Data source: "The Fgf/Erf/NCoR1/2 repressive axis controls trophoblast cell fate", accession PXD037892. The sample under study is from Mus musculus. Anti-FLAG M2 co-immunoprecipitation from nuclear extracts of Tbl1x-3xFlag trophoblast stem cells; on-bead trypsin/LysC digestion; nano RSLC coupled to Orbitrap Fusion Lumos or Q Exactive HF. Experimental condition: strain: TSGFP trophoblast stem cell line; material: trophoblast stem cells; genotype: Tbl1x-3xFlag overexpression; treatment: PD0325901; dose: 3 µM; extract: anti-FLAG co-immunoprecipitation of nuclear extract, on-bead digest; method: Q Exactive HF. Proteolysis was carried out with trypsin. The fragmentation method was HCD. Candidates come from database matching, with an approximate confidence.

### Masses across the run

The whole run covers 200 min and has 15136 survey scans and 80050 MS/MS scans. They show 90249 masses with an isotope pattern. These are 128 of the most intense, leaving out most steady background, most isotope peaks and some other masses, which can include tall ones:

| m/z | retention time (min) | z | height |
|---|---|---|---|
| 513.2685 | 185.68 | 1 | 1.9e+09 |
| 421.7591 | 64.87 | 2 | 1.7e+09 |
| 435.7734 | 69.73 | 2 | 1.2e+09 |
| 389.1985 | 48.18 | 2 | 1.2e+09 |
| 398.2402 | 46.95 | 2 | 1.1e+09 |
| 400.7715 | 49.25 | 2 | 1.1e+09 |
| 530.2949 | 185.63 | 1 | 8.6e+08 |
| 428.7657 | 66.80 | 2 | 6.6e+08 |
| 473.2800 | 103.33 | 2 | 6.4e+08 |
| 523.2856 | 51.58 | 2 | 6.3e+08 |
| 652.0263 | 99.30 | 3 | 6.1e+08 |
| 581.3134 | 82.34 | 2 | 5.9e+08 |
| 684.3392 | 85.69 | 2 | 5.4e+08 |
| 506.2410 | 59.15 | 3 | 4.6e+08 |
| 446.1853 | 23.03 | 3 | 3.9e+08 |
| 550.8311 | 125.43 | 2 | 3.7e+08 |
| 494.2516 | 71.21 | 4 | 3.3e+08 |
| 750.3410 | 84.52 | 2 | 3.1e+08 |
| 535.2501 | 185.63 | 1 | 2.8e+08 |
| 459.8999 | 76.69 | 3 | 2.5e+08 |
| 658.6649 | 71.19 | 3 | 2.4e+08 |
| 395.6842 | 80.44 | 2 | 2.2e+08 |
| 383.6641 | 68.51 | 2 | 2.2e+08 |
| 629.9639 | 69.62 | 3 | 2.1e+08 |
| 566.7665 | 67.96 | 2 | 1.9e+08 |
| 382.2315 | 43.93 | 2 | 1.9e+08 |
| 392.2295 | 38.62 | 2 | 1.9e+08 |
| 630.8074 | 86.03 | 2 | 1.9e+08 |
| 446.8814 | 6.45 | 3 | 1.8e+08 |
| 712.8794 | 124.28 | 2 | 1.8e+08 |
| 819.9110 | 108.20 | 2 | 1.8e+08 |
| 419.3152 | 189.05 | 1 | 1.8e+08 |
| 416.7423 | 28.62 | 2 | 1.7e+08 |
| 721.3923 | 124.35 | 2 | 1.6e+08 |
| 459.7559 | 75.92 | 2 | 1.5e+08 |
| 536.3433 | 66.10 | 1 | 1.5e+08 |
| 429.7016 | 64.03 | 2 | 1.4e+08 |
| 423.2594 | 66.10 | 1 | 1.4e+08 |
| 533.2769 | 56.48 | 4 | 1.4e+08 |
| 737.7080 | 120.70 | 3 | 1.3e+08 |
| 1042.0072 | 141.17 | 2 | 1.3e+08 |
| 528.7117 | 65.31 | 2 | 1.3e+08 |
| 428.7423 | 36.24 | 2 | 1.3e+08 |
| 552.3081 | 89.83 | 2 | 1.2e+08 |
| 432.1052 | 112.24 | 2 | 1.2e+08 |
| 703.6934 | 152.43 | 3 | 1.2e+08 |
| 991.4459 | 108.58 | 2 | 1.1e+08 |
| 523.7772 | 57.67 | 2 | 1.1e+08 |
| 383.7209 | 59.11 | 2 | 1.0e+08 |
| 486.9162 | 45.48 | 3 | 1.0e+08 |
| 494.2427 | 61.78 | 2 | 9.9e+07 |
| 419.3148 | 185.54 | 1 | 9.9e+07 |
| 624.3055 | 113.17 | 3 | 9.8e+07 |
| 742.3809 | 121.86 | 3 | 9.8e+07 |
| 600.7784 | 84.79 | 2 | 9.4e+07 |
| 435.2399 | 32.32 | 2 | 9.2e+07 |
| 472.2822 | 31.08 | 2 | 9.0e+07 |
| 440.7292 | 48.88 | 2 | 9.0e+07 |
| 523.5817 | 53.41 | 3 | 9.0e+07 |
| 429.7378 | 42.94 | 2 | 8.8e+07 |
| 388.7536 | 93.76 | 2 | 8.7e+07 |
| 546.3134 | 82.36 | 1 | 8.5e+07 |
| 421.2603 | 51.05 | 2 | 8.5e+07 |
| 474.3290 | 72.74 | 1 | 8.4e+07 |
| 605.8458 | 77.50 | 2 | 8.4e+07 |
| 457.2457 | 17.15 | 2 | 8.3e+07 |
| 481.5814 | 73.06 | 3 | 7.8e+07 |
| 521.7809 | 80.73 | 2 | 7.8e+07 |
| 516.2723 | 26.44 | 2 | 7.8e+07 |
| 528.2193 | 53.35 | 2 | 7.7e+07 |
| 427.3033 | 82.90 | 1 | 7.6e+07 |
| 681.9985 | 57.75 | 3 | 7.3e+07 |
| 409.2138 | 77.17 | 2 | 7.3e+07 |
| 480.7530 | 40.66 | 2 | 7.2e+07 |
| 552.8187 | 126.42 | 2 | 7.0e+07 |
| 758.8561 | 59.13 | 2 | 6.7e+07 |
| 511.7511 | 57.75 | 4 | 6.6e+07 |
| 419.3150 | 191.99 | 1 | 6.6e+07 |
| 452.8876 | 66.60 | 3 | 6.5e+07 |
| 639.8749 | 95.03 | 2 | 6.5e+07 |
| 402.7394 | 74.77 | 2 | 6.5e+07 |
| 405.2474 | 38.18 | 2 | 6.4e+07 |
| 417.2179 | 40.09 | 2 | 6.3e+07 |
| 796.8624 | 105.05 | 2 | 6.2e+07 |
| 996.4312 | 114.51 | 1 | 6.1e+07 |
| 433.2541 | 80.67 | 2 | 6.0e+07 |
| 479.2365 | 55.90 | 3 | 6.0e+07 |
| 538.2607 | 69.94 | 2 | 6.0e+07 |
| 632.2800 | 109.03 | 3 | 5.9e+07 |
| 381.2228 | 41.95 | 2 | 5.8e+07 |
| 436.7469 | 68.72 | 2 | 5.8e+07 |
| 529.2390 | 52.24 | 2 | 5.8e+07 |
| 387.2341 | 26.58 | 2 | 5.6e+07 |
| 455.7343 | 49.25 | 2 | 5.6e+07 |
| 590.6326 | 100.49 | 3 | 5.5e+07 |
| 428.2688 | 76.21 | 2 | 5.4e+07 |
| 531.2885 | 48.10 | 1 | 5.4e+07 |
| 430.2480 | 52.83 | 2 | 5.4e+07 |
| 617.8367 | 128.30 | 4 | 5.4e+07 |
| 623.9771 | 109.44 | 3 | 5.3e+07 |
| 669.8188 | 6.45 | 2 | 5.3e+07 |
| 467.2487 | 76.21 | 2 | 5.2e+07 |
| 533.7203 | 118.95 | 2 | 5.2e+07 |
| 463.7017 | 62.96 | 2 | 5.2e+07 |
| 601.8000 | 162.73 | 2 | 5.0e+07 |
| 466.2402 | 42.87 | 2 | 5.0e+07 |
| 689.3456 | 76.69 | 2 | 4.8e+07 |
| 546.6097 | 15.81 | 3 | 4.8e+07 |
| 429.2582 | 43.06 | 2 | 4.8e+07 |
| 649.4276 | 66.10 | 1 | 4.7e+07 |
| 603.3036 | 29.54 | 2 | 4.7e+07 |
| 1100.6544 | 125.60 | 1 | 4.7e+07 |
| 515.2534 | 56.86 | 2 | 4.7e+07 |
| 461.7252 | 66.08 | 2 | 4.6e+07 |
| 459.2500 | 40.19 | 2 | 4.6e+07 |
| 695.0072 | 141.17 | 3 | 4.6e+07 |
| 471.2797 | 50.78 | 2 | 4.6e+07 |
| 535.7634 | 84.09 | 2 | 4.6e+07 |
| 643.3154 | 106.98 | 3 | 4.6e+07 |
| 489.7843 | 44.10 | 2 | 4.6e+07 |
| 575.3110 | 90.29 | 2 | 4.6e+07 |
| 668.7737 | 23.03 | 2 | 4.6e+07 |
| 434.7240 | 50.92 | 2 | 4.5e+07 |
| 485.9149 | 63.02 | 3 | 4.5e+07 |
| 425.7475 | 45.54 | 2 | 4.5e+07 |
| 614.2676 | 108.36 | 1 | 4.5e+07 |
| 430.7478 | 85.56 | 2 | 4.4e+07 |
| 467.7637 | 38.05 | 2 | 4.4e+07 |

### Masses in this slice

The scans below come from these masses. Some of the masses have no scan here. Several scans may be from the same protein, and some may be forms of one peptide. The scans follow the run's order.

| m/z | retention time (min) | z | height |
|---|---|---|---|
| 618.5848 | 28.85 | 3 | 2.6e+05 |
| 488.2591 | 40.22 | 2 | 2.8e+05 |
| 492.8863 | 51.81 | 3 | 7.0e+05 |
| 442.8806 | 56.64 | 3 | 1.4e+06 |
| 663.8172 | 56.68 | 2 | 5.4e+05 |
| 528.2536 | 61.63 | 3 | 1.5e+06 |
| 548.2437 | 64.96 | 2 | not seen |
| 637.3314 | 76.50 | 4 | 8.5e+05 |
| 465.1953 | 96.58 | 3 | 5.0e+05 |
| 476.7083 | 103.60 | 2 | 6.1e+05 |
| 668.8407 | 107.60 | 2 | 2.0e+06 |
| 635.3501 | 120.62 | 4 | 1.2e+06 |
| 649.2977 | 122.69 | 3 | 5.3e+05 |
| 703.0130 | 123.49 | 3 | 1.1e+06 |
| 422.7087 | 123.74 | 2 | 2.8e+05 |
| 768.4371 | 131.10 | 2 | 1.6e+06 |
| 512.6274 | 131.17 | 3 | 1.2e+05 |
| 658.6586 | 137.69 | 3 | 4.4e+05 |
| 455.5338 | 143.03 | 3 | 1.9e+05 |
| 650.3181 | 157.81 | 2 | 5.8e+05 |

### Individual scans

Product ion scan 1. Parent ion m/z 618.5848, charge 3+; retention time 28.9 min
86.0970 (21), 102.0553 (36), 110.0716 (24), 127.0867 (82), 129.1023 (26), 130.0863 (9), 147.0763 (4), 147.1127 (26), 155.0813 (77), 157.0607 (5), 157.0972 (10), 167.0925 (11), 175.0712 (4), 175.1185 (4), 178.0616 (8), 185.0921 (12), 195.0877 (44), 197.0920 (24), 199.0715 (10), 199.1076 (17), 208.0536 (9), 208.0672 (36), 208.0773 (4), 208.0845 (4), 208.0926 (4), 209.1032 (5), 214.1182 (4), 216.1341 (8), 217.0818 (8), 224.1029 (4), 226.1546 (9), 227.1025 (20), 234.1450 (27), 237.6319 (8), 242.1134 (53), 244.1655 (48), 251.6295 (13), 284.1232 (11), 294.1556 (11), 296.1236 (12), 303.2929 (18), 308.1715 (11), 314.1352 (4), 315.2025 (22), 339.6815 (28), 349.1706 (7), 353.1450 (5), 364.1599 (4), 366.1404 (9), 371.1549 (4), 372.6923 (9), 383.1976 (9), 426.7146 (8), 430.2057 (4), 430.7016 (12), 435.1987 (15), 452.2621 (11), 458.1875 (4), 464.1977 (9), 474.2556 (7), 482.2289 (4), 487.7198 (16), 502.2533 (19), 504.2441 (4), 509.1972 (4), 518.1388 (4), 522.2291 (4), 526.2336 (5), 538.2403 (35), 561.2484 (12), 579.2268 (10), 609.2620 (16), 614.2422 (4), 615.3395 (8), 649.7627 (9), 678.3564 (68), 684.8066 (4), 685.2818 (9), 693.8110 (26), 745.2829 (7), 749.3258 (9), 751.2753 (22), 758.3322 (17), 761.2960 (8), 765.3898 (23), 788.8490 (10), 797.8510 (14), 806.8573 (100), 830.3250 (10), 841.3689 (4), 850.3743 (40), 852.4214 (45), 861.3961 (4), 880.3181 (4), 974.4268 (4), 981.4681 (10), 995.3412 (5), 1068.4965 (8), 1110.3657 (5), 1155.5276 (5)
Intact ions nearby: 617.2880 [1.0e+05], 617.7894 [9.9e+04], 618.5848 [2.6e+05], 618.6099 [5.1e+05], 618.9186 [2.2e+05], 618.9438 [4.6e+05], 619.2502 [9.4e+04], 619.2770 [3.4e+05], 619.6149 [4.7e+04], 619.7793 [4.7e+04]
Peptide matches:
  GHVAHLEDDEGDDDDSK	99%
From: Mitogen-activated protein kinase kinase kinase kinase 3 (Map4k3, Q99JP0)
Ion assignments:
mz,ion
147.11,y1
234.15,y2
349.17,y3
464.20,y4
579.23,y5
751.28,y7
880.32,y8
995.34,y9
1110.37,y10
745.28,y13^2+
830.33,y15^2+
195.09,b2
294.16,b3
502.25,b5
251.63,b5^2+
615.34,b6
308.17,b6^2+
372.69,b7^2+
430.21,b8^2+
974.43,b9
487.72,b9^2+
129.10,y1-H2O
130.09,y1-NH3
216.13,y2-H2O
167.09,a2
474.26,a5
86.10,Imm-L/I
102.06,Imm-E
110.07,Imm-H
Likely co-fragmented peptide: GPSPEGSSSSESSPEHAPK, charge 3, m/z 618.61; its peaks: b2 155.08, b3 242.11, y2 244.17, y3 315.20, y4 452.26, y6 678.36, y7 765.39, y8 852.42, y9 981.47, y10 1068.50, y11 1155.53

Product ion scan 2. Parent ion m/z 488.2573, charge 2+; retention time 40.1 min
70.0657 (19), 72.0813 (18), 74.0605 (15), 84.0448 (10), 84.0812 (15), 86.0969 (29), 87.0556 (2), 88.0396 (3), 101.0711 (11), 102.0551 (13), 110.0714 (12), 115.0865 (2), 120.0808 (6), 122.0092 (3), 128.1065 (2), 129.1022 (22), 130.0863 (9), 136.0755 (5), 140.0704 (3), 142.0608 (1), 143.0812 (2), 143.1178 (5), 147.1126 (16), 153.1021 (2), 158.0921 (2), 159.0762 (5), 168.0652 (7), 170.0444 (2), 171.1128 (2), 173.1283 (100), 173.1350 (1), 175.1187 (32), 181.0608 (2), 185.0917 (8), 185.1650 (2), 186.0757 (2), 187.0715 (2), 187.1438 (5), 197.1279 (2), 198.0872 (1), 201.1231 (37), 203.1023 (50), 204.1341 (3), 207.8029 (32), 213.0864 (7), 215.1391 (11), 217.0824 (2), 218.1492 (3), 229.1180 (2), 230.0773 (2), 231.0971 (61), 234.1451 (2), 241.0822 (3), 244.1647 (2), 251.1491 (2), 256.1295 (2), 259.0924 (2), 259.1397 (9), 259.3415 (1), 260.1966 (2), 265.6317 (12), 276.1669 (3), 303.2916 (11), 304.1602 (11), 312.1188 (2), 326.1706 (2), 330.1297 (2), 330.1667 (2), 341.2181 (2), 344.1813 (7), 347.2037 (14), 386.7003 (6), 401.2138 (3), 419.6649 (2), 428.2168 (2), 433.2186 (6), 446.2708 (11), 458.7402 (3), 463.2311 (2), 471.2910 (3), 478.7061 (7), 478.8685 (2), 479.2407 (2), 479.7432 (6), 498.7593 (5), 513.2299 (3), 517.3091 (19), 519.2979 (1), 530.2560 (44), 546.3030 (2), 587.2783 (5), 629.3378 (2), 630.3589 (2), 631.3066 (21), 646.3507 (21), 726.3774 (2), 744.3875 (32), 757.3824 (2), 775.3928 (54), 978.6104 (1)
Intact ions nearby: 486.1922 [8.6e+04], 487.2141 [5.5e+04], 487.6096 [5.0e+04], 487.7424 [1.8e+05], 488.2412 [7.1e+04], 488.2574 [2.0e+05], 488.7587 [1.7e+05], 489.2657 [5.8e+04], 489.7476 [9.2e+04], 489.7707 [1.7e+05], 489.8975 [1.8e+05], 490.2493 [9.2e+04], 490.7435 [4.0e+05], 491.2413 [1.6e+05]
Peptide matches:
  TVEEAVATR	99%
From: Apoptotic chromatin condensation inducer in the nucleus (Acin1, Q9JIX8)
Ion assignments:
mz,ion
175.12,y1
276.17,y2
347.20,y3
446.27,y4
517.31,y5
646.35,y6
775.39,y7
201.12,b2
330.17,b3
158.09,y1-NH3
259.14,y2-NH3
757.38,y7-H2O
74.06,a1
173.13,a2
479.74,parent-NH3^2+
143.12,AV-CO internal
171.11,AV internal
229.12,VE internal
231.10,EE-CO internal
241.08,EE-H2O internal
259.09,EE internal
312.12,EEA-H2O internal
330.13,EEA internal
72.08,Imm-V
84.04,Imm-E-H2O
102.06,Imm-E

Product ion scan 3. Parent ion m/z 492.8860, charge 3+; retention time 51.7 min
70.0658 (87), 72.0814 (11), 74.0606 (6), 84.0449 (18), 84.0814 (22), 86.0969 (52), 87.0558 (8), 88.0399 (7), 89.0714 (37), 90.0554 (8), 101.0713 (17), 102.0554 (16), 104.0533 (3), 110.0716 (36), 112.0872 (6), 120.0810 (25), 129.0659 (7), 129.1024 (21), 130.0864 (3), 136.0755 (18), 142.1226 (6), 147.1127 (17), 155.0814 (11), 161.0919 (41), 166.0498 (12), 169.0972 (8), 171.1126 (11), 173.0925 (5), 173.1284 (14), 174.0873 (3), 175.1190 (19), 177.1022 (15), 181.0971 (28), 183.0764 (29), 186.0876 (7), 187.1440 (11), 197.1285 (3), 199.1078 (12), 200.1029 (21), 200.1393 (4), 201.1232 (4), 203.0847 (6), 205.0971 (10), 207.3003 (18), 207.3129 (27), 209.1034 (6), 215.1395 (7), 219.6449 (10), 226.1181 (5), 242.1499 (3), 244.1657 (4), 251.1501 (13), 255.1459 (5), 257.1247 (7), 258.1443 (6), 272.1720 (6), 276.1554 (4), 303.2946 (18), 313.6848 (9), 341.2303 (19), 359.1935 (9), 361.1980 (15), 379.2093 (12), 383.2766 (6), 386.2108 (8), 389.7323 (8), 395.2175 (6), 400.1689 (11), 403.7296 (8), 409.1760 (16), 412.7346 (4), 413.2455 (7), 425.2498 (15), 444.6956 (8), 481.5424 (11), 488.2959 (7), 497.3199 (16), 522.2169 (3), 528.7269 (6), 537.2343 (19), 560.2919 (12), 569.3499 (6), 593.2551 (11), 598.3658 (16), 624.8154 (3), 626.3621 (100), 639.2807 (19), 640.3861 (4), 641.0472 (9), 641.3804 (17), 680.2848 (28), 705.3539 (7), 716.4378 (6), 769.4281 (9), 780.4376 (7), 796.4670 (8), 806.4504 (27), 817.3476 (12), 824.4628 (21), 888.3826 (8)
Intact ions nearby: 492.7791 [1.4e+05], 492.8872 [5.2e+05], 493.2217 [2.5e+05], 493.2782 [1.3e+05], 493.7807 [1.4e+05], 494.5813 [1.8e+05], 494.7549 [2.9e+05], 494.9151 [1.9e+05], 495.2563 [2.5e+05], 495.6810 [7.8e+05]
Peptide matches:
  AQGFGQAHSATC[Methylthio]PR	99%
From: Microrchidia 4 (Morc4, F6WD71)
Ion assignments:
mz,ion
175.12,y1
272.17,y2
522.22,y4
593.26,y5
680.28,y6
817.35,y7
409.18,y7^2+
888.38,y8
444.70,y8^2+
537.23,y10^2+
639.28,y12^2+
200.10,b2
257.12,b3
255.15,y2-NH3
400.17,y7-H2O^2+
528.73,y10-NH3^2+
183.08,b2-NH3
70.07,Imm-P
74.06,Imm-T
84.04,Imm-Q-NH3
101.07,Imm-Q
110.07,Imm-H
112.09,Imm-R-NH3
120.08,Imm-F

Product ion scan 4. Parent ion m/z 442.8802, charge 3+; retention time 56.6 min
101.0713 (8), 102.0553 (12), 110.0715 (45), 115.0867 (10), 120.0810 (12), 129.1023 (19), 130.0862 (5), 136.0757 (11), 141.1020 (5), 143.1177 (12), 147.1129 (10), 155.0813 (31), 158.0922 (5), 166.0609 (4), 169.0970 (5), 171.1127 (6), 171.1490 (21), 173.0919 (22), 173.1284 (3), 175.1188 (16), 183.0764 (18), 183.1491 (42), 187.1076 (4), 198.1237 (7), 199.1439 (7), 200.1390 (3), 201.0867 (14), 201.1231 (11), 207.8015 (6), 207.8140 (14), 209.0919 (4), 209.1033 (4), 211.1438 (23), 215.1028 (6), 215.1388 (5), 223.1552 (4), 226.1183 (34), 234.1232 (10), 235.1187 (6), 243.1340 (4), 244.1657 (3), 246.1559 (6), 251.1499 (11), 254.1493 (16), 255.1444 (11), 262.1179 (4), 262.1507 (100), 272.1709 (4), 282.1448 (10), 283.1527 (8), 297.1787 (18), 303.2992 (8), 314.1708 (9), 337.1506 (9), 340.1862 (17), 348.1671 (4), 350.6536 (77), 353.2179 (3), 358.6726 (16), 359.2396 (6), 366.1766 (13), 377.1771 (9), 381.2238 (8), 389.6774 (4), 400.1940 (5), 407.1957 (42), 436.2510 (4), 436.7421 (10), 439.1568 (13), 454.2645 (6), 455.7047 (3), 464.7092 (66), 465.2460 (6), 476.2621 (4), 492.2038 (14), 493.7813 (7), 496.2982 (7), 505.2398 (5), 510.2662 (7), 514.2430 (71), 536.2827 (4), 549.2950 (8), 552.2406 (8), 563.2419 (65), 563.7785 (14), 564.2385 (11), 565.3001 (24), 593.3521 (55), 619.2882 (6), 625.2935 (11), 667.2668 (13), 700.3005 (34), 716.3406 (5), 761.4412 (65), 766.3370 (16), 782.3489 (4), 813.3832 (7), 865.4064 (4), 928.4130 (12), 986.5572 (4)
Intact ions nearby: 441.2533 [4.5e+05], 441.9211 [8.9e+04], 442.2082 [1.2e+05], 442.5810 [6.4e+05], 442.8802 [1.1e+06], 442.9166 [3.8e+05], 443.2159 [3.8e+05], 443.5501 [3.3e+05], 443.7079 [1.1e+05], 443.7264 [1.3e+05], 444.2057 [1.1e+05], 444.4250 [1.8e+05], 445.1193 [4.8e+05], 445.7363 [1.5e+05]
Peptide matches:
  EAVVDLHADDSR	99%
From: Apoptotic chromatin condensation inducer in the nucleus (Acin1, Q9JIX8)
Ion assignments:
mz,ion
175.12,y1
262.15,y2
377.18,y3
492.20,y4
563.24,y5
700.30,y6
350.65,y6^2+
813.38,y7
407.20,y7^2+
928.41,y8
464.71,y8^2+
563.78,y10^2+
201.09,b2
158.09,y1-NH3
455.70,y8-H2O^2+
505.24,y9-H2O^2+
183.08,b2-H2O
282.14,b3-H2O
102.06,a1
173.09,a2
143.12,AV-CO internal
171.11,AV internal
171.15,VV-CO internal
187.11,VD-CO internal
199.14,VV internal
209.10,HA internal
215.10,VD internal
223.16,LH-CO internal
251.15,LH internal
314.17,VVD internal
366.18,DLH internal
439.16,HADD internal
465.25,VDLH internal
110.07,Imm-H

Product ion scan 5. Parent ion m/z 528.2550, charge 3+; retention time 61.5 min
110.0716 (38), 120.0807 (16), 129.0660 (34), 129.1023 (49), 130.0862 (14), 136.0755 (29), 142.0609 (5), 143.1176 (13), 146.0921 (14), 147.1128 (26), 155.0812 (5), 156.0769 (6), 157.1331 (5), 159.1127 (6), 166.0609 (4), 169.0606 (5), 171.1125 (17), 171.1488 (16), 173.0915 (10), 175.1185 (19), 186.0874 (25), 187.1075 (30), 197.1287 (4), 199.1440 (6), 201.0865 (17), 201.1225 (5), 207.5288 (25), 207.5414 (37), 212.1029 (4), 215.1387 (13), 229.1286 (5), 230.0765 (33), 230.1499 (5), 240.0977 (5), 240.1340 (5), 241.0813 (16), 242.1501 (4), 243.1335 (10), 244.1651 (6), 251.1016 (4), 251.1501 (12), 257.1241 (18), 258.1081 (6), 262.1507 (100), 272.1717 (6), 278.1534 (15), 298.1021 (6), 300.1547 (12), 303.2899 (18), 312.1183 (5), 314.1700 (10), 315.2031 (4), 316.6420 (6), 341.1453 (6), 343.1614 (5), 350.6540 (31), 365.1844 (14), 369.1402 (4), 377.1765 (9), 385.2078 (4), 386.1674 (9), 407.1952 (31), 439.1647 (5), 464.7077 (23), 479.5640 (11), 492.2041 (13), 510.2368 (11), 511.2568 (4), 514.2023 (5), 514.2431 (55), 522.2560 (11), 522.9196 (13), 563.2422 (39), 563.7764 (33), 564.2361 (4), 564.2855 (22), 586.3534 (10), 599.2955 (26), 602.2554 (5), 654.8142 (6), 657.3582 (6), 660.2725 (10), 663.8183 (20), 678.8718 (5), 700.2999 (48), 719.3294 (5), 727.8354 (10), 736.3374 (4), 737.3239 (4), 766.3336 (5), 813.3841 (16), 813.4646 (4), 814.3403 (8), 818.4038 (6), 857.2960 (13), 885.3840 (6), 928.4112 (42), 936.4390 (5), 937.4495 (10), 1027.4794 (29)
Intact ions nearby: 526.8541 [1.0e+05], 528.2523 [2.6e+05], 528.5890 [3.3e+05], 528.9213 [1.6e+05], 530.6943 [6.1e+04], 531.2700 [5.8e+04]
Relative to scan 4, the neutral mass is about 256.12 Da heavier. Recurring here: scan 4's y5, y6, y6^2+, y7, y7^2+, y8, y8^2+ and y10^2+.
Peptide matches:
  AGQEAVVDLHADDSR	99%
From: Apoptotic chromatin condensation inducer in the nucleus (Acin1, Q9JIX8)
Ion assignments:
mz,ion
175.12,y1
262.15,y2
377.18,y3
492.20,y4
563.24,y5
700.30,y6
350.65,y6^2+
813.38,y7
407.20,y7^2+
928.41,y8
464.71,y8^2+
1027.48,y9
514.24,y9^2+
563.78,y10^2+
599.30,y11^2+
663.82,y12^2+
129.07,b2
257.12,b3
386.17,b4
654.81,y12-H2O^2+
719.33,y13-NH3^2+
240.10,b3-NH3
369.14,b4-NH3
229.13,a3
143.12,AV-CO internal
171.11,AV internal
171.15,VV-CO internal
173.09,EA-CO internal
186.09,GQ internal
199.14,VV internal
201.09,EA internal
251.15,LH internal
258.11,QE internal
300.15,EAV internal
314.17,VVD internal
385.21,AVVD internal
110.07,Imm-H

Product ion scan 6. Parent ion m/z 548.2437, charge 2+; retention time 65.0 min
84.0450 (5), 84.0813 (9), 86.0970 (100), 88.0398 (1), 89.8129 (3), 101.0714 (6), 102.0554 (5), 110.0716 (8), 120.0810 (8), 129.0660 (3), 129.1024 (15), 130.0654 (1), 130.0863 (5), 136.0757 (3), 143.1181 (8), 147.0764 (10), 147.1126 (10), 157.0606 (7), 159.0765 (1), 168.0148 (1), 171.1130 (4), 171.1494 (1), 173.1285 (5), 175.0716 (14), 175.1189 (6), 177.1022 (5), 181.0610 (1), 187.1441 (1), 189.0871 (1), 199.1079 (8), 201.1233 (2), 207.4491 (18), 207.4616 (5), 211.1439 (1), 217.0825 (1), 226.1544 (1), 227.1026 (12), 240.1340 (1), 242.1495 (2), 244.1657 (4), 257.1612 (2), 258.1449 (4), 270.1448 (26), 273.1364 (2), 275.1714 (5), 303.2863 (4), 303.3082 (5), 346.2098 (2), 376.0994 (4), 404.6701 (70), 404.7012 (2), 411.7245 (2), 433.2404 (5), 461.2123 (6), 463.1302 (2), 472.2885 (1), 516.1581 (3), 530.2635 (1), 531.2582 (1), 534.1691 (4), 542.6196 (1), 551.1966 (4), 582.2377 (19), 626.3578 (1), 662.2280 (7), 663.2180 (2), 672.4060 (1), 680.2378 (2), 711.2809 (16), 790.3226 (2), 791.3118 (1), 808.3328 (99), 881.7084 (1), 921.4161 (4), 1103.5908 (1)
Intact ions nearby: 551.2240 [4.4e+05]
Peptide matches:
  SSLPEC[Methylthio]SAQK	99%
From: a variant or close relative of Apoptotic chromatin condensation inducer in the nucleus (Acin1, Q9JIX8)
Ion assignments:
mz,ion
147.11,y1
275.17,y2
346.21,y3
433.24,y4
582.24,y5
711.28,y6
808.33,y7
404.67,y7^2+
921.42,y8
461.21,y8^2+
175.07,b2
129.10,y1-H2O
130.09,y1-NH3
257.16,y2-H2O
258.14,y2-NH3
790.32,y7-H2O
791.31,y7-NH3
157.06,b2-H2O
270.14,b3-H2O
147.08,a2
159.08,SA internal
173.13,SL-CO internal
199.11,PE-CO internal
201.12,SL internal
211.14,LP internal
227.10,PE internal
376.10,PEC[Methylthio] internal
463.13,PEC[Methylthio]S internal
534.17,PEC[Methylthio]SA internal
662.23,PEC[Methylthio]SAQ internal
84.05,Imm-E-H2O
84.08,Imm-K-NH3
86.10,Imm-L/I
101.07,Imm-Q
102.06,Imm-E

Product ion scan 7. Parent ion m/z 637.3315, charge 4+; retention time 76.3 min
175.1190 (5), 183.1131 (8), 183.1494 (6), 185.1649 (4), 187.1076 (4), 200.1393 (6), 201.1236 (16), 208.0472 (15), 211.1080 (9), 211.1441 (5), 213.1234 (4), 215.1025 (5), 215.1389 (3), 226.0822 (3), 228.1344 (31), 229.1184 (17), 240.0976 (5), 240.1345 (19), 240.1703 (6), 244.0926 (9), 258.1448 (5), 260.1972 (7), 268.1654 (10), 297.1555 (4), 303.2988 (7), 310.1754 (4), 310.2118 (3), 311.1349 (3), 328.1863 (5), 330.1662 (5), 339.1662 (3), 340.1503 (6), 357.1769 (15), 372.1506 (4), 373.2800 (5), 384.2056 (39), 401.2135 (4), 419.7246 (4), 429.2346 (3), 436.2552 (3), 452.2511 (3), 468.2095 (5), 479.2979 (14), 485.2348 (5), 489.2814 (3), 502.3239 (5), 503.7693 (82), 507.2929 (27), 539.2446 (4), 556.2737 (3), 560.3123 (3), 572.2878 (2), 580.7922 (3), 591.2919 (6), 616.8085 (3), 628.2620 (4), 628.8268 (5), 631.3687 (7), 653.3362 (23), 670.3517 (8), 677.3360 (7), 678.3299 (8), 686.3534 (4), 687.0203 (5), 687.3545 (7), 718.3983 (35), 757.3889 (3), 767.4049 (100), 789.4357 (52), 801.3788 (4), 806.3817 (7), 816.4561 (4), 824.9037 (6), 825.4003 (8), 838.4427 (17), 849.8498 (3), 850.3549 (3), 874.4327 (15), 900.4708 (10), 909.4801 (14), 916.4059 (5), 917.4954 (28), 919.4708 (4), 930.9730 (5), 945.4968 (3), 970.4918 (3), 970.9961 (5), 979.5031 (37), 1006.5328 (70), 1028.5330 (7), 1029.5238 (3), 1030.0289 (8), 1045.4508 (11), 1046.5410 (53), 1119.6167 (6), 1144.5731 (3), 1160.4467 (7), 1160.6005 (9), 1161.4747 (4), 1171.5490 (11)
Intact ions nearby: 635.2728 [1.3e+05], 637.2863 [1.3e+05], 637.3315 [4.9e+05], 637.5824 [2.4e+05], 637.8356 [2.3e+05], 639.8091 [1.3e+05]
Peptide matches: unidentified
Part of the spectrum fits: GPLPAAPPTAPER, charge 2, m/z 637.35; its peaks: y1 175.12, b3 268.17, y3 401.21, b5 436.26, b6 507.29, y6 670.35, y7 767.40, y8 838.44, y9 909.48, y10 1006.53, y11 1119.62

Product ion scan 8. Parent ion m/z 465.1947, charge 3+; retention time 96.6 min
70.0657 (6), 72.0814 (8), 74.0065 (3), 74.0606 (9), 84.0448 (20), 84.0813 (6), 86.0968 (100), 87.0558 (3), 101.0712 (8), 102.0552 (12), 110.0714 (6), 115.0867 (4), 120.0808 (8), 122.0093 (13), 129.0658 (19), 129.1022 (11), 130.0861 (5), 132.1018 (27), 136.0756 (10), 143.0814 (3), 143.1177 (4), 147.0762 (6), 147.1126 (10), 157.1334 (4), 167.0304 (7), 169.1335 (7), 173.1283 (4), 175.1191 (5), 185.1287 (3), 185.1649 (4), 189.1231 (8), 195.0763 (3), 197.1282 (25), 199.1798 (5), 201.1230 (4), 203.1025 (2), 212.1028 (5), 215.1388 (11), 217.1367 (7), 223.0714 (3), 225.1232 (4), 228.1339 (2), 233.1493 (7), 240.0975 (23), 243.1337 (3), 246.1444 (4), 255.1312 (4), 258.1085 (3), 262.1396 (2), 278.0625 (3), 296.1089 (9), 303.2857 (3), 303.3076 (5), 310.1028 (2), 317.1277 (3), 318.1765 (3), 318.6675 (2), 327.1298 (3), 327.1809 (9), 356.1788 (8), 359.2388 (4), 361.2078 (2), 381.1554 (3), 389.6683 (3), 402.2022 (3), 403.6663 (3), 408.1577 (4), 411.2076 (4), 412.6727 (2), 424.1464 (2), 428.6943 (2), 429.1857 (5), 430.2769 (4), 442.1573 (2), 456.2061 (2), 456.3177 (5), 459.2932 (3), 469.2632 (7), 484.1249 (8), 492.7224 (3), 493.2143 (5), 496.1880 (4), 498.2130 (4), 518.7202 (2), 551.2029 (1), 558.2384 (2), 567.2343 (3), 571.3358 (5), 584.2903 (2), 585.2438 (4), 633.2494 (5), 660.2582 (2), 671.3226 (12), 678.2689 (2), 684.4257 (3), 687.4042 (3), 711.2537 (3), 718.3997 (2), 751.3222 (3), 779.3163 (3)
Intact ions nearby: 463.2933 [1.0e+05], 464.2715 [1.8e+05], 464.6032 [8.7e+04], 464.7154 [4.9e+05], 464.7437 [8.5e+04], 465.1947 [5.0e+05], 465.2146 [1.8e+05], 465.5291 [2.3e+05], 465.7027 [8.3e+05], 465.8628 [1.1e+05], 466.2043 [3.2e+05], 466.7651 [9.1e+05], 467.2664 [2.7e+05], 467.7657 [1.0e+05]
Peptide matches:
  ELC[Methylthio]QQIHAEC[Methylthio]K	95%
From: ATP-dependent RNA helicase DDX42 (Ddx42, Q810A7)
Ion assignments:
mz,ion
147.11,y1
74.06,y1^2+
296.11,y2
496.19,y4
633.25,y5
317.13,y5^2+
243.13,b2
129.10,y1-H2O
130.09,y1-NH3
428.69,y7-H2O^2+
429.19,y7-NH3^2+
492.72,y8-H2O^2+
493.21,y8-NH3^2+
225.12,b2-H2O
102.06,a1
215.14,a2
84.04,Imm-E-H2O
84.08,Imm-K-NH3
86.10,Imm-L/I
101.07,Imm-Q
110.07,Imm-H

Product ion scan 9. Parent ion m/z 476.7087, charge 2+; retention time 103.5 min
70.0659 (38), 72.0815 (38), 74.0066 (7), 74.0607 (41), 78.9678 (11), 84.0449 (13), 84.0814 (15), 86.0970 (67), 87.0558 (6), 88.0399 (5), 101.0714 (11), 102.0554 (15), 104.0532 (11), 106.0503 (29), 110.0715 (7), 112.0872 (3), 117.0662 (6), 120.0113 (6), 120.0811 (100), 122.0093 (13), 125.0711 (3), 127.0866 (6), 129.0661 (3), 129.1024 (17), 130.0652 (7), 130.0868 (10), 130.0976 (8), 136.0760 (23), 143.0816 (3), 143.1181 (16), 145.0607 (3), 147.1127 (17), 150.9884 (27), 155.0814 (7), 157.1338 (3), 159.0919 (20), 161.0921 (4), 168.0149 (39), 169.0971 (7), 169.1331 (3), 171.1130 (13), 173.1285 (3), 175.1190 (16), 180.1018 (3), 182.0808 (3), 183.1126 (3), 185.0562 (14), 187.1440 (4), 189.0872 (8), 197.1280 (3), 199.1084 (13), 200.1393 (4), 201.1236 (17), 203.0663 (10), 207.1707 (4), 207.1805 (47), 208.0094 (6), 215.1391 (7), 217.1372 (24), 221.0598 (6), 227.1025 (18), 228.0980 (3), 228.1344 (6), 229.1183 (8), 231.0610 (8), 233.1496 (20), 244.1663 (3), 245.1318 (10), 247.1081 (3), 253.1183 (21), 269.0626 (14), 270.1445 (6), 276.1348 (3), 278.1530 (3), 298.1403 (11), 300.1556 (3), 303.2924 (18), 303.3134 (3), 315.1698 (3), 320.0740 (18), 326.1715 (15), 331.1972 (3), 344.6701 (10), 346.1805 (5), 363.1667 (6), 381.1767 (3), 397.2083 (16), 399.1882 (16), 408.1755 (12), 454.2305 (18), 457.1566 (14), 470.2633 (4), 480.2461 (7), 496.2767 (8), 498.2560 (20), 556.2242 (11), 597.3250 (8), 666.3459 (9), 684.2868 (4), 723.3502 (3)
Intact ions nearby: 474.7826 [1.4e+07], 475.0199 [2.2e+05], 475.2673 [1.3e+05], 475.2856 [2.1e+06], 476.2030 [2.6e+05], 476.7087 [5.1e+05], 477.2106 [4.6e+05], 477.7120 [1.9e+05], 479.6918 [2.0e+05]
Peptide matches:
  TPAEVVSTC[Methylthio]	95%
From: Cytokine-like nuclear factor N-PAC (Glyr1, Q922P9)
Ion assignments:
mz,ion
168.01,y1
269.06,y2
199.11,b2
270.14,b3
399.19,b4
498.26,b5
597.33,b6
381.18,b4-H2O
480.25,b5-H2O
666.35,b7-H2O
74.06,a1
171.11,a2
470.26,a5
298.14,PAE internal
300.16,AEV internal
397.21,PAEV internal
496.28,PAEVV internal
70.07,Imm-P
72.08,Imm-V
84.04,Imm-E-H2O
102.06,Imm-E

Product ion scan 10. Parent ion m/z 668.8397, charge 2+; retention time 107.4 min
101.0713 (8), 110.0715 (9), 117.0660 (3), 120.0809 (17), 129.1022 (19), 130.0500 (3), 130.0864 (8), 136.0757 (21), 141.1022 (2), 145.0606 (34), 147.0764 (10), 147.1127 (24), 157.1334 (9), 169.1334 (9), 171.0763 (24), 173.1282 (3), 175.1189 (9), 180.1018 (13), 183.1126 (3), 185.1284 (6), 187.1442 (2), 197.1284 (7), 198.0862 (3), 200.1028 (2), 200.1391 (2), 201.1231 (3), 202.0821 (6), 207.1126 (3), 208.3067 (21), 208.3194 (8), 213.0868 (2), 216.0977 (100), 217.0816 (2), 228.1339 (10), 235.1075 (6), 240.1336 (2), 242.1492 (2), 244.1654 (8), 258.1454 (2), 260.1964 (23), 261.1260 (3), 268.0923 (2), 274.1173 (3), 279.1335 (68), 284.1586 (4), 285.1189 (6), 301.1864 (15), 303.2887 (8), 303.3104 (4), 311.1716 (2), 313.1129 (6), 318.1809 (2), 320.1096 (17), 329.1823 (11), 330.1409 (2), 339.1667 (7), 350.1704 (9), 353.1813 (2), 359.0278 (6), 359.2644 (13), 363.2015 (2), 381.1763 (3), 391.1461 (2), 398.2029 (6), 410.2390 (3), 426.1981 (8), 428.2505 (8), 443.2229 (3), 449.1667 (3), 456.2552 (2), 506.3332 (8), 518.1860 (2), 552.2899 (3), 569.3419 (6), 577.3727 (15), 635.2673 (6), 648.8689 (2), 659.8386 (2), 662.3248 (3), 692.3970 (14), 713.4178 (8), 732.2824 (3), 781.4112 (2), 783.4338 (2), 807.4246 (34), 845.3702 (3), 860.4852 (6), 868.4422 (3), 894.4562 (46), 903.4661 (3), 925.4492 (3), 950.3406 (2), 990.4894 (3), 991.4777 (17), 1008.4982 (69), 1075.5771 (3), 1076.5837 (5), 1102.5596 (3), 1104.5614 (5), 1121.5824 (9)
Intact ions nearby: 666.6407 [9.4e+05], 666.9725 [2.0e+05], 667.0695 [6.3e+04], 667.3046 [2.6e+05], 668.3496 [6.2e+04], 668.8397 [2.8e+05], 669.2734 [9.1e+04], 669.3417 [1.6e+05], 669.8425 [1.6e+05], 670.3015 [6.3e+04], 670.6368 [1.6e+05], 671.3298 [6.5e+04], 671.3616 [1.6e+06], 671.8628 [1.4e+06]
Peptide matches: not identified

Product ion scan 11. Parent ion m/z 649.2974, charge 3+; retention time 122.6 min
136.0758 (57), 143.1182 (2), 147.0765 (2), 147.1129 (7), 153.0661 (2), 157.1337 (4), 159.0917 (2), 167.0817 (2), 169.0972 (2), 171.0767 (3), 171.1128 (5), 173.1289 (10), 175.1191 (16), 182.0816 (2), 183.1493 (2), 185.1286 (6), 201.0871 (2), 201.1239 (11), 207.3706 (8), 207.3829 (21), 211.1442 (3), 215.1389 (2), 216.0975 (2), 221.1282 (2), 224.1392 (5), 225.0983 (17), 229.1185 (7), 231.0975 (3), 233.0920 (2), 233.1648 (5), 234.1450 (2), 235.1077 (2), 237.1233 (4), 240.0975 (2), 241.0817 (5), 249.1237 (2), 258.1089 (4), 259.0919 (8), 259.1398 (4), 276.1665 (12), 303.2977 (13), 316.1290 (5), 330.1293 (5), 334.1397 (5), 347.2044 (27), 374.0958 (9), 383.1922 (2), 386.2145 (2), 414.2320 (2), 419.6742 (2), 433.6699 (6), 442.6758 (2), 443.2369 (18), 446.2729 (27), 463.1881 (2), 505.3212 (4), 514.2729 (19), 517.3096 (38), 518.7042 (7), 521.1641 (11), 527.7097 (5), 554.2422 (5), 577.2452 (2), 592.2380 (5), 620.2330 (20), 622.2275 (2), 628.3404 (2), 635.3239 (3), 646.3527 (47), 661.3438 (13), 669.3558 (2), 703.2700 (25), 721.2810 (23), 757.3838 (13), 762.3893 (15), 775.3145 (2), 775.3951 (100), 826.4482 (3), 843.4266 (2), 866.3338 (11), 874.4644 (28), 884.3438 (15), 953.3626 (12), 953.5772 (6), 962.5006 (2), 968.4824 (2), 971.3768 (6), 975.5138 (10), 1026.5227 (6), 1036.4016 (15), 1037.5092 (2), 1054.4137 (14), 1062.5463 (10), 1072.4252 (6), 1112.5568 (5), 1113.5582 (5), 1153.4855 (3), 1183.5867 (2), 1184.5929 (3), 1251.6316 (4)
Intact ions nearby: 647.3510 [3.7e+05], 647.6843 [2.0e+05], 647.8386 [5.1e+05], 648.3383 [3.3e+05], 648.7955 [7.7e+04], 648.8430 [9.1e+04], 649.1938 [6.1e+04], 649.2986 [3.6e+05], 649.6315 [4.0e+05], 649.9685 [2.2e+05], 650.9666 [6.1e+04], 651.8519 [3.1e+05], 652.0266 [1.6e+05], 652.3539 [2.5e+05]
Against scan 2, this peptide measures about 970.37 Da heavier. Recurring here: that scan's y1, y2, y3, y4, y5, y6 and y7.
Peptide matches:
  SHC[Methylthio]FVTYSTVEEAVATR	99%
From: Apoptotic chromatin condensation inducer in the nucleus (Acin1, Q9JIX8)
Ion assignments:
mz,ion
175.12,y1
276.17,y2
347.20,y3
446.27,y4
517.31,y5
646.35,y6
775.40,y7
874.46,y8
975.51,y9
1062.55,y10
225.10,b2
374.10,b3
521.16,b4
620.23,b5
721.28,b6
884.34,b7
442.68,b7^2+
971.38,b8
1072.43,b9
259.14,y2-NH3
628.34,y6-H2O
757.38,y7-H2O
703.27,b6-H2O
866.33,b7-H2O
433.67,b7-H2O^2+
953.36,b8-H2O
1054.41,b9-H2O
527.71,b9-H2O^2+
1153.49,b10-H2O
577.25,b10-H2O^2+
592.24,a5
143.12,AV-CO internal
171.11,AV internal
173.13,VT-CO internal
201.09,EA internal
201.12,VT internal
229.12,VE internal
231.10,EE-CO internal
241.08,EE-H2O internal
259.09,EE internal
330.13,EEA internal
136.08,Imm-Y

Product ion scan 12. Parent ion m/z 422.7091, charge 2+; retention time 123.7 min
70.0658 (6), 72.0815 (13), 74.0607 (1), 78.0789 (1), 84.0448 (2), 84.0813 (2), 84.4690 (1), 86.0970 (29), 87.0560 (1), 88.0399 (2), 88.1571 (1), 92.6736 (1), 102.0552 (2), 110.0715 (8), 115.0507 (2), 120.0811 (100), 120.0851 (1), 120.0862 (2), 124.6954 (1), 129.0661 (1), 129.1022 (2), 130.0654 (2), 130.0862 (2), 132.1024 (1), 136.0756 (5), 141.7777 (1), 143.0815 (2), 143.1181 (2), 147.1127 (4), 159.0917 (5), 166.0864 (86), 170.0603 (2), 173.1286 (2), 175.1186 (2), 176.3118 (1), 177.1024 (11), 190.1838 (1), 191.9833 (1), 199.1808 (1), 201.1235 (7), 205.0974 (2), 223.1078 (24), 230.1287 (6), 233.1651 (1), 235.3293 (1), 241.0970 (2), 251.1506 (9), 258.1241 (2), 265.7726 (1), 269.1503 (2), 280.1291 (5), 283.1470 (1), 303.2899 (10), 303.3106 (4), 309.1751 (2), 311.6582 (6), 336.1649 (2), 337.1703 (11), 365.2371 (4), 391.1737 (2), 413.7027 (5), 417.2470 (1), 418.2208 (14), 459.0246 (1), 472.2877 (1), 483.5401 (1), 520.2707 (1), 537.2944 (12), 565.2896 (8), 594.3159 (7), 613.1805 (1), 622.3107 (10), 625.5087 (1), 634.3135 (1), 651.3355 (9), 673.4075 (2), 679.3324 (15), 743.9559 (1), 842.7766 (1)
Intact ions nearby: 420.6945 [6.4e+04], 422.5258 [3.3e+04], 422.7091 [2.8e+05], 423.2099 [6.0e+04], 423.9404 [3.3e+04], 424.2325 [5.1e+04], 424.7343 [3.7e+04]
Peptide matches:
  RGFGFGGF	85%
  other	15%
From: ATP-dependent RNA helicase DDX42 (Ddx42, Q810A7)
Ion assignments:
mz,ion
166.09,y1
223.11,y2
280.13,y3
418.22,b4
565.29,b5
283.15,b5^2+
622.31,b6
311.66,b6^2+
679.33,b7
205.10,y2-H2O
537.29,a5
594.32,a6
651.34,a7
413.70,parent-H2O^2+
87.06,GG-CO internal
115.05,GG internal
120.08,Imm-F

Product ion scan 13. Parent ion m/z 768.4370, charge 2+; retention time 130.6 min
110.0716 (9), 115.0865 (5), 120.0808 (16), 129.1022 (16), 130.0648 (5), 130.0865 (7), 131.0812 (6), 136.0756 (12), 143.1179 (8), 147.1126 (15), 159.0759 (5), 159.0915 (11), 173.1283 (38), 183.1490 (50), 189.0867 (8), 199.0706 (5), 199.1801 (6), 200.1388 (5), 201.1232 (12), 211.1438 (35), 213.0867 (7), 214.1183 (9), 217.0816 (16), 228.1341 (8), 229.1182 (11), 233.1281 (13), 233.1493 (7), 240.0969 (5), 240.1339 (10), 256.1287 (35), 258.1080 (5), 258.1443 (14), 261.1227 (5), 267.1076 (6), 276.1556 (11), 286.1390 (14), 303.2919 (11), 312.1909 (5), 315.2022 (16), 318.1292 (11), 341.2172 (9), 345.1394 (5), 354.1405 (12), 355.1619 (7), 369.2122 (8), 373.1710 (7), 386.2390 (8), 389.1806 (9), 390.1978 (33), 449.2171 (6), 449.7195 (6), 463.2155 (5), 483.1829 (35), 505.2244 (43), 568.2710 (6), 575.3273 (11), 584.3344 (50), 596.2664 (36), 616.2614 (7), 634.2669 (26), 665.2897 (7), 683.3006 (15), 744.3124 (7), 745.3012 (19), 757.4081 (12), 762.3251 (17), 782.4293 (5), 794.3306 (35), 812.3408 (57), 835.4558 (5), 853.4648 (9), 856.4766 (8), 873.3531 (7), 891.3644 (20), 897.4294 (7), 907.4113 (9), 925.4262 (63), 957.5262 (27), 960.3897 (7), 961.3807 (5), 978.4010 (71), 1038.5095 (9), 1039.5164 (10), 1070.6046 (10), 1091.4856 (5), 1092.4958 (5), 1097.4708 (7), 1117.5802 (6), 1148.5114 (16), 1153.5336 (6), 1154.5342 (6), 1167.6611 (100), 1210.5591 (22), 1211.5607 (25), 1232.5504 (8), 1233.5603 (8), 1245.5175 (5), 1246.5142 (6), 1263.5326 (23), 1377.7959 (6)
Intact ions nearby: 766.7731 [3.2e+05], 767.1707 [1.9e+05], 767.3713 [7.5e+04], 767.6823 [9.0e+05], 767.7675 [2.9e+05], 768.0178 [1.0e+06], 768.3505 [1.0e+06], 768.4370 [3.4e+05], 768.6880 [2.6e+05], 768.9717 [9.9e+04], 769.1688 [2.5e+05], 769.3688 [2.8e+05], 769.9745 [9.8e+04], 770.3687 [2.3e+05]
Peptide matches:
  SAPLPLTVEELAPAK	99%
From: a variant or close relative of Apoptotic chromatin condensation inducer in the nucleus (Acin1, Q9JIX8)
Ion assignments:
mz,ion
147.11,y1
315.20,y3
386.24,y4
757.41,y7
856.48,y8
957.53,y9
1070.60,y10
1167.66,y11
584.33,y11^2+
1377.80,y13
159.08,b2
256.13,b3
369.21,b4
129.10,y1-H2O
130.09,y1-NH3
200.14,y2-H2O
201.12,y2-NH3
575.33,y11-H2O^2+
131.08,a2
228.13,a3
341.22,a4
240.13,APA internal
312.19,PLT internal
Likely co-fragmented peptide: SEHEISEIIDGLSEQENNEK, charge 3, m/z 767.36; its peaks: b2 217.08, y2 276.16, b3 354.14, y3 390.20, b4 483.18, b5 596.27, b6 683.30, b7 812.34, b8 925.43, b9 1038.51, b10 1153.53, b11 1210.56

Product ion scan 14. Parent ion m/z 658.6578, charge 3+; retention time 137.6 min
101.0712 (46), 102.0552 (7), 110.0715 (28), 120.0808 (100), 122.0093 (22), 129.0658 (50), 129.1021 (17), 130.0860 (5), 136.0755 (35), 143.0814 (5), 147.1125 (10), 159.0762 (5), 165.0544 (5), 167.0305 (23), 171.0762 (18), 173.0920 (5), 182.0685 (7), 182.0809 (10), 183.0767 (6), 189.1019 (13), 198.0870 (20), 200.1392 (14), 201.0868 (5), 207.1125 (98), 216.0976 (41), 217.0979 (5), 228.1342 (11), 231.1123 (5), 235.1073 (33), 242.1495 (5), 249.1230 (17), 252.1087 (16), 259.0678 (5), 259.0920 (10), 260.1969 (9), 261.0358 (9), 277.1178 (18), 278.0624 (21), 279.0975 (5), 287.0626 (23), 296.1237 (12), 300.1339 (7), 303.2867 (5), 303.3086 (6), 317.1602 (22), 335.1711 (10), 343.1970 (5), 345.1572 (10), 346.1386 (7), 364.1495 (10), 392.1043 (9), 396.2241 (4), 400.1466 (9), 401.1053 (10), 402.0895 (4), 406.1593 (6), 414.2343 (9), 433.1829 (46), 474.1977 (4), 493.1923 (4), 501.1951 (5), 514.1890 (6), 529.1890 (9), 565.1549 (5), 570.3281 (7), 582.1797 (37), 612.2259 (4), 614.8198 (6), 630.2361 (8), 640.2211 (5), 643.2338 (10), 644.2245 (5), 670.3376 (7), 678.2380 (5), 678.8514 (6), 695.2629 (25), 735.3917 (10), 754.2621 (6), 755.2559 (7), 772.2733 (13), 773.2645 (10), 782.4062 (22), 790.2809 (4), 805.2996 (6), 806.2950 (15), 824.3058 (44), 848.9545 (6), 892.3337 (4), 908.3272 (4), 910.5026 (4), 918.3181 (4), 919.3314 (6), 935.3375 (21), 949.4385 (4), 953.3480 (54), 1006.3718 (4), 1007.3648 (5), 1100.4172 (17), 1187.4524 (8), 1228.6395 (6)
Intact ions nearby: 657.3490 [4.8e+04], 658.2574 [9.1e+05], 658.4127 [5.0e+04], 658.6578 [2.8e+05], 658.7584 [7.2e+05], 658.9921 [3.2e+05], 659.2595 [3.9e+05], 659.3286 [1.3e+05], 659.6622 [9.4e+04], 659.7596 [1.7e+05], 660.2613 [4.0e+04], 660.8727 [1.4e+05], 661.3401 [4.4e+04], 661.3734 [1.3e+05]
Peptide matches:
  C[Methylthio]QNILQGNFKPDFYLK	99%
From: Cytokine-like nuclear factor N-PAC (Glyr1, Q922P9)
Ion assignments:
mz,ion
147.11,y1
260.20,y2
570.33,y4
782.41,y6
910.50,y7
1228.64,y10
614.82,y10^2+
678.85,y11^2+
735.39,y12^2+
848.95,y14^2+
278.06,b2
392.10,b3
129.10,y1-H2O
130.09,y1-NH3
670.34,y11-NH3^2+
261.04,b2-NH3
122.01,a1
101.07,Imm-Q
120.08,Imm-F
136.08,Imm-Y

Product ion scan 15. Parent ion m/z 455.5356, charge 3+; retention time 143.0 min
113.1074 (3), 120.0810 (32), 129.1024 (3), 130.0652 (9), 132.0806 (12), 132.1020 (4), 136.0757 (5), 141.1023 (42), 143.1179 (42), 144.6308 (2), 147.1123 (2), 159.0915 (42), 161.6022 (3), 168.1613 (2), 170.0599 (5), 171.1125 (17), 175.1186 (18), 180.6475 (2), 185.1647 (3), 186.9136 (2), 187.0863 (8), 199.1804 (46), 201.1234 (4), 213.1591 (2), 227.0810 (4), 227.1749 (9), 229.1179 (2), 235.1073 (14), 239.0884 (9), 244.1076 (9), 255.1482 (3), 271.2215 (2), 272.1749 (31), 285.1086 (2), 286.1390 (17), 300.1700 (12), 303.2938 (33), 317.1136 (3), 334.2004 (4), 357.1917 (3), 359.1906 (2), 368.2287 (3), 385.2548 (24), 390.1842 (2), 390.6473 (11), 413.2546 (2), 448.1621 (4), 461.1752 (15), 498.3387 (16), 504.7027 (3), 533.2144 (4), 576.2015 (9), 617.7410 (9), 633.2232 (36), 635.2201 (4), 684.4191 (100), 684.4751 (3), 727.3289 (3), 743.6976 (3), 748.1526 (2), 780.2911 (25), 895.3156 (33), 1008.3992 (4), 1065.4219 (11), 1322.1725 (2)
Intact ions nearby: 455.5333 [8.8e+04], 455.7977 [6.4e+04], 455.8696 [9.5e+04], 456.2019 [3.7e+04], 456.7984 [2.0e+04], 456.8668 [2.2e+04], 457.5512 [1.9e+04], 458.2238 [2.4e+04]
Peptide matches:
  IWGLDFGDC[Methylthio]HR	98%
From: WD repeat-containing protein 3 (Wdr3, Q8BHB4)
Ion assignments:
mz,ion
175.12,y1
461.18,y3
576.20,y4
633.22,y5
317.11,y5^2+
780.29,y6
390.65,y6^2+
895.32,y7
448.16,y7^2+
1008.40,y8
504.70,y8^2+
1065.42,y9
533.21,y9^2+
300.17,b2
357.19,b3
617.74,y10-NH3^2+
272.17,a2
286.14,GLD internal
120.08,Imm-F
159.09,Imm-W

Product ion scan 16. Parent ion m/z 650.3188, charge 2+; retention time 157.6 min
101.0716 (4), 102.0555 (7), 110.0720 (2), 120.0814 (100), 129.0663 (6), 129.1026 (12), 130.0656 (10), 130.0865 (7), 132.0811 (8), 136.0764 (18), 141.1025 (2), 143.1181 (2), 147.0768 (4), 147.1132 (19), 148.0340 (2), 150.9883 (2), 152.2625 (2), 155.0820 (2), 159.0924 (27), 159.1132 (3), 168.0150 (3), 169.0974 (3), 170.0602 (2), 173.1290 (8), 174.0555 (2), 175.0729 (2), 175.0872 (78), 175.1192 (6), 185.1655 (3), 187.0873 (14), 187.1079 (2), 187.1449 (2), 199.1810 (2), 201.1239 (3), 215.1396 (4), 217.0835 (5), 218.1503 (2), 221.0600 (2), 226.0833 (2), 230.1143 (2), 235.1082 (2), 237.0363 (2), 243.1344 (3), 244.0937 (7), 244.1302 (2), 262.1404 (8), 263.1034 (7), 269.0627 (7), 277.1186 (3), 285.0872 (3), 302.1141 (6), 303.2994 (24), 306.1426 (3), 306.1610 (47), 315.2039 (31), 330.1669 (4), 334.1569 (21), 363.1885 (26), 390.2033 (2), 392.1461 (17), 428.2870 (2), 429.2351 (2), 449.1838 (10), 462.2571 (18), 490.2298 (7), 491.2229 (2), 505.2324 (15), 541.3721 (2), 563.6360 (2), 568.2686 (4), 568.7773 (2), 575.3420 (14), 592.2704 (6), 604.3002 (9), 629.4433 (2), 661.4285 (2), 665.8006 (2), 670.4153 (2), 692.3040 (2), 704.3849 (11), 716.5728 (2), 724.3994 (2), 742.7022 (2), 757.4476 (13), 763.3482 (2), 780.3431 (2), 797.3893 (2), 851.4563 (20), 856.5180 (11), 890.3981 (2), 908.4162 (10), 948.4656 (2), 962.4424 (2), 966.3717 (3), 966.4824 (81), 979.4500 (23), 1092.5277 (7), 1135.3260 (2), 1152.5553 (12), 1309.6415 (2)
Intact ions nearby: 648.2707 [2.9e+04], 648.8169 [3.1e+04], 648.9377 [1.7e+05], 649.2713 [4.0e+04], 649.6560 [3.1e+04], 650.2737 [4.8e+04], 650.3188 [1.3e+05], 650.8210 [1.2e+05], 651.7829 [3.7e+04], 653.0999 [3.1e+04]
Peptide matches:
  FWDFELVTDK	99%
From: WD repeat-containing protein 3 (Wdr3, Q8BHB4)
Ion assignments:
mz,ion
147.11,y1
262.14,y2
363.19,y3
462.26,y4
575.34,y5
704.38,y6
851.46,y7
966.48,y8
1152.56,y9
334.16,b2
449.18,b3
129.10,y1-H2O
130.09,y1-NH3
244.13,y2-H2O
948.47,y8-H2O
568.27,y9-NH3^2+
306.16,a2
173.13,VT-CO internal
201.12,VT internal
215.14,EL-CO internal
217.08,TD internal
235.11,DF-CO internal
243.13,EL internal
263.10,DF internal
277.12,FE internal
302.11,WD internal
390.20,FEL internal
392.15,DFE internal
429.24,LVTD internal
505.23,DFEL internal
102.06,Imm-E
120.08,Imm-F
159.09,Imm-W

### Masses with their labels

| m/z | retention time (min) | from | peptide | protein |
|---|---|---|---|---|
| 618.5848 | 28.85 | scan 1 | GHVAHLEDDEGDDDDSK | Map4k3 |
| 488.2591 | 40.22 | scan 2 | TVEEAVATR | Acin1 |
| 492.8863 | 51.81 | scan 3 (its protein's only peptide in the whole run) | AQGFGQAHSATC[Methylthio]PR | Morc4 (rests on one peptide) |
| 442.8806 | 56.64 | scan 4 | EAVVDLHADDSR | Acin1 |
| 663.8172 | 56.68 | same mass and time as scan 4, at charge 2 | EAVVDLHADDSR | Acin1 |
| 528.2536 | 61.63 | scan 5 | AGQEAVVDLHADDSR | Acin1 |
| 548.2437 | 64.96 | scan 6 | SSLPEC[Methylthio]SAQK | a variant or close relative of Acin1 |
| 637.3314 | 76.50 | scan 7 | unknown | - |
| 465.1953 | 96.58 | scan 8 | ELC[Methylthio]QQIHAEC[Methylthio]K | Ddx42 |
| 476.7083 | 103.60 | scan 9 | TPAEVVSTC[Methylthio] | Glyr1 |
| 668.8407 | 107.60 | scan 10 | unknown | - |
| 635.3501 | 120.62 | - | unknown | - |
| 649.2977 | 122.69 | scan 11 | SHC[Methylthio]FVTYSTVEEAVATR | Acin1 |
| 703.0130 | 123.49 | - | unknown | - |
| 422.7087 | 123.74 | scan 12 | RGFGFGGF | Ddx42 |
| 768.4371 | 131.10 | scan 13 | SAPLPLTVEELAPAK | a variant or close relative of Acin1 |
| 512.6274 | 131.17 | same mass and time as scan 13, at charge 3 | SAPLPLTVEELAPAK | a variant or close relative of Acin1 |
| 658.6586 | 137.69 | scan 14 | C[Methylthio]QNILQGNFKPDFYLK | Glyr1 |
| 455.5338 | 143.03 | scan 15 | IWGLDFGDC[Methylthio]HR | Wdr3 |
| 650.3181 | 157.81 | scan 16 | FWDFELVTDK | Wdr3 |

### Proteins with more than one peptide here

- Scans 2, 4, 5, 6, 11 and 13: 6 peptides of Apoptotic chromatin condensation inducer in the nucleus (Acin1, Q9JIX8) or of its close relatives.
- Scans 8 and 12: 2 peptides of ATP-dependent RNA helicase DDX42 (Ddx42, Q810A7). These scans cover residues 12-19 and 337-347 of its 929 residues.
- Scans 9 and 14: 2 peptides of Cytokine-like nuclear factor N-PAC (Glyr1, Q922P9). These scans cover residues 309-317 and 479-494 of its 546 residues.
- Scans 15 and 16: 2 peptides of WD repeat-containing protein 3 (Wdr3, Q8BHB4). These scans cover residues 521-530 and 616-626 of its 942 residues.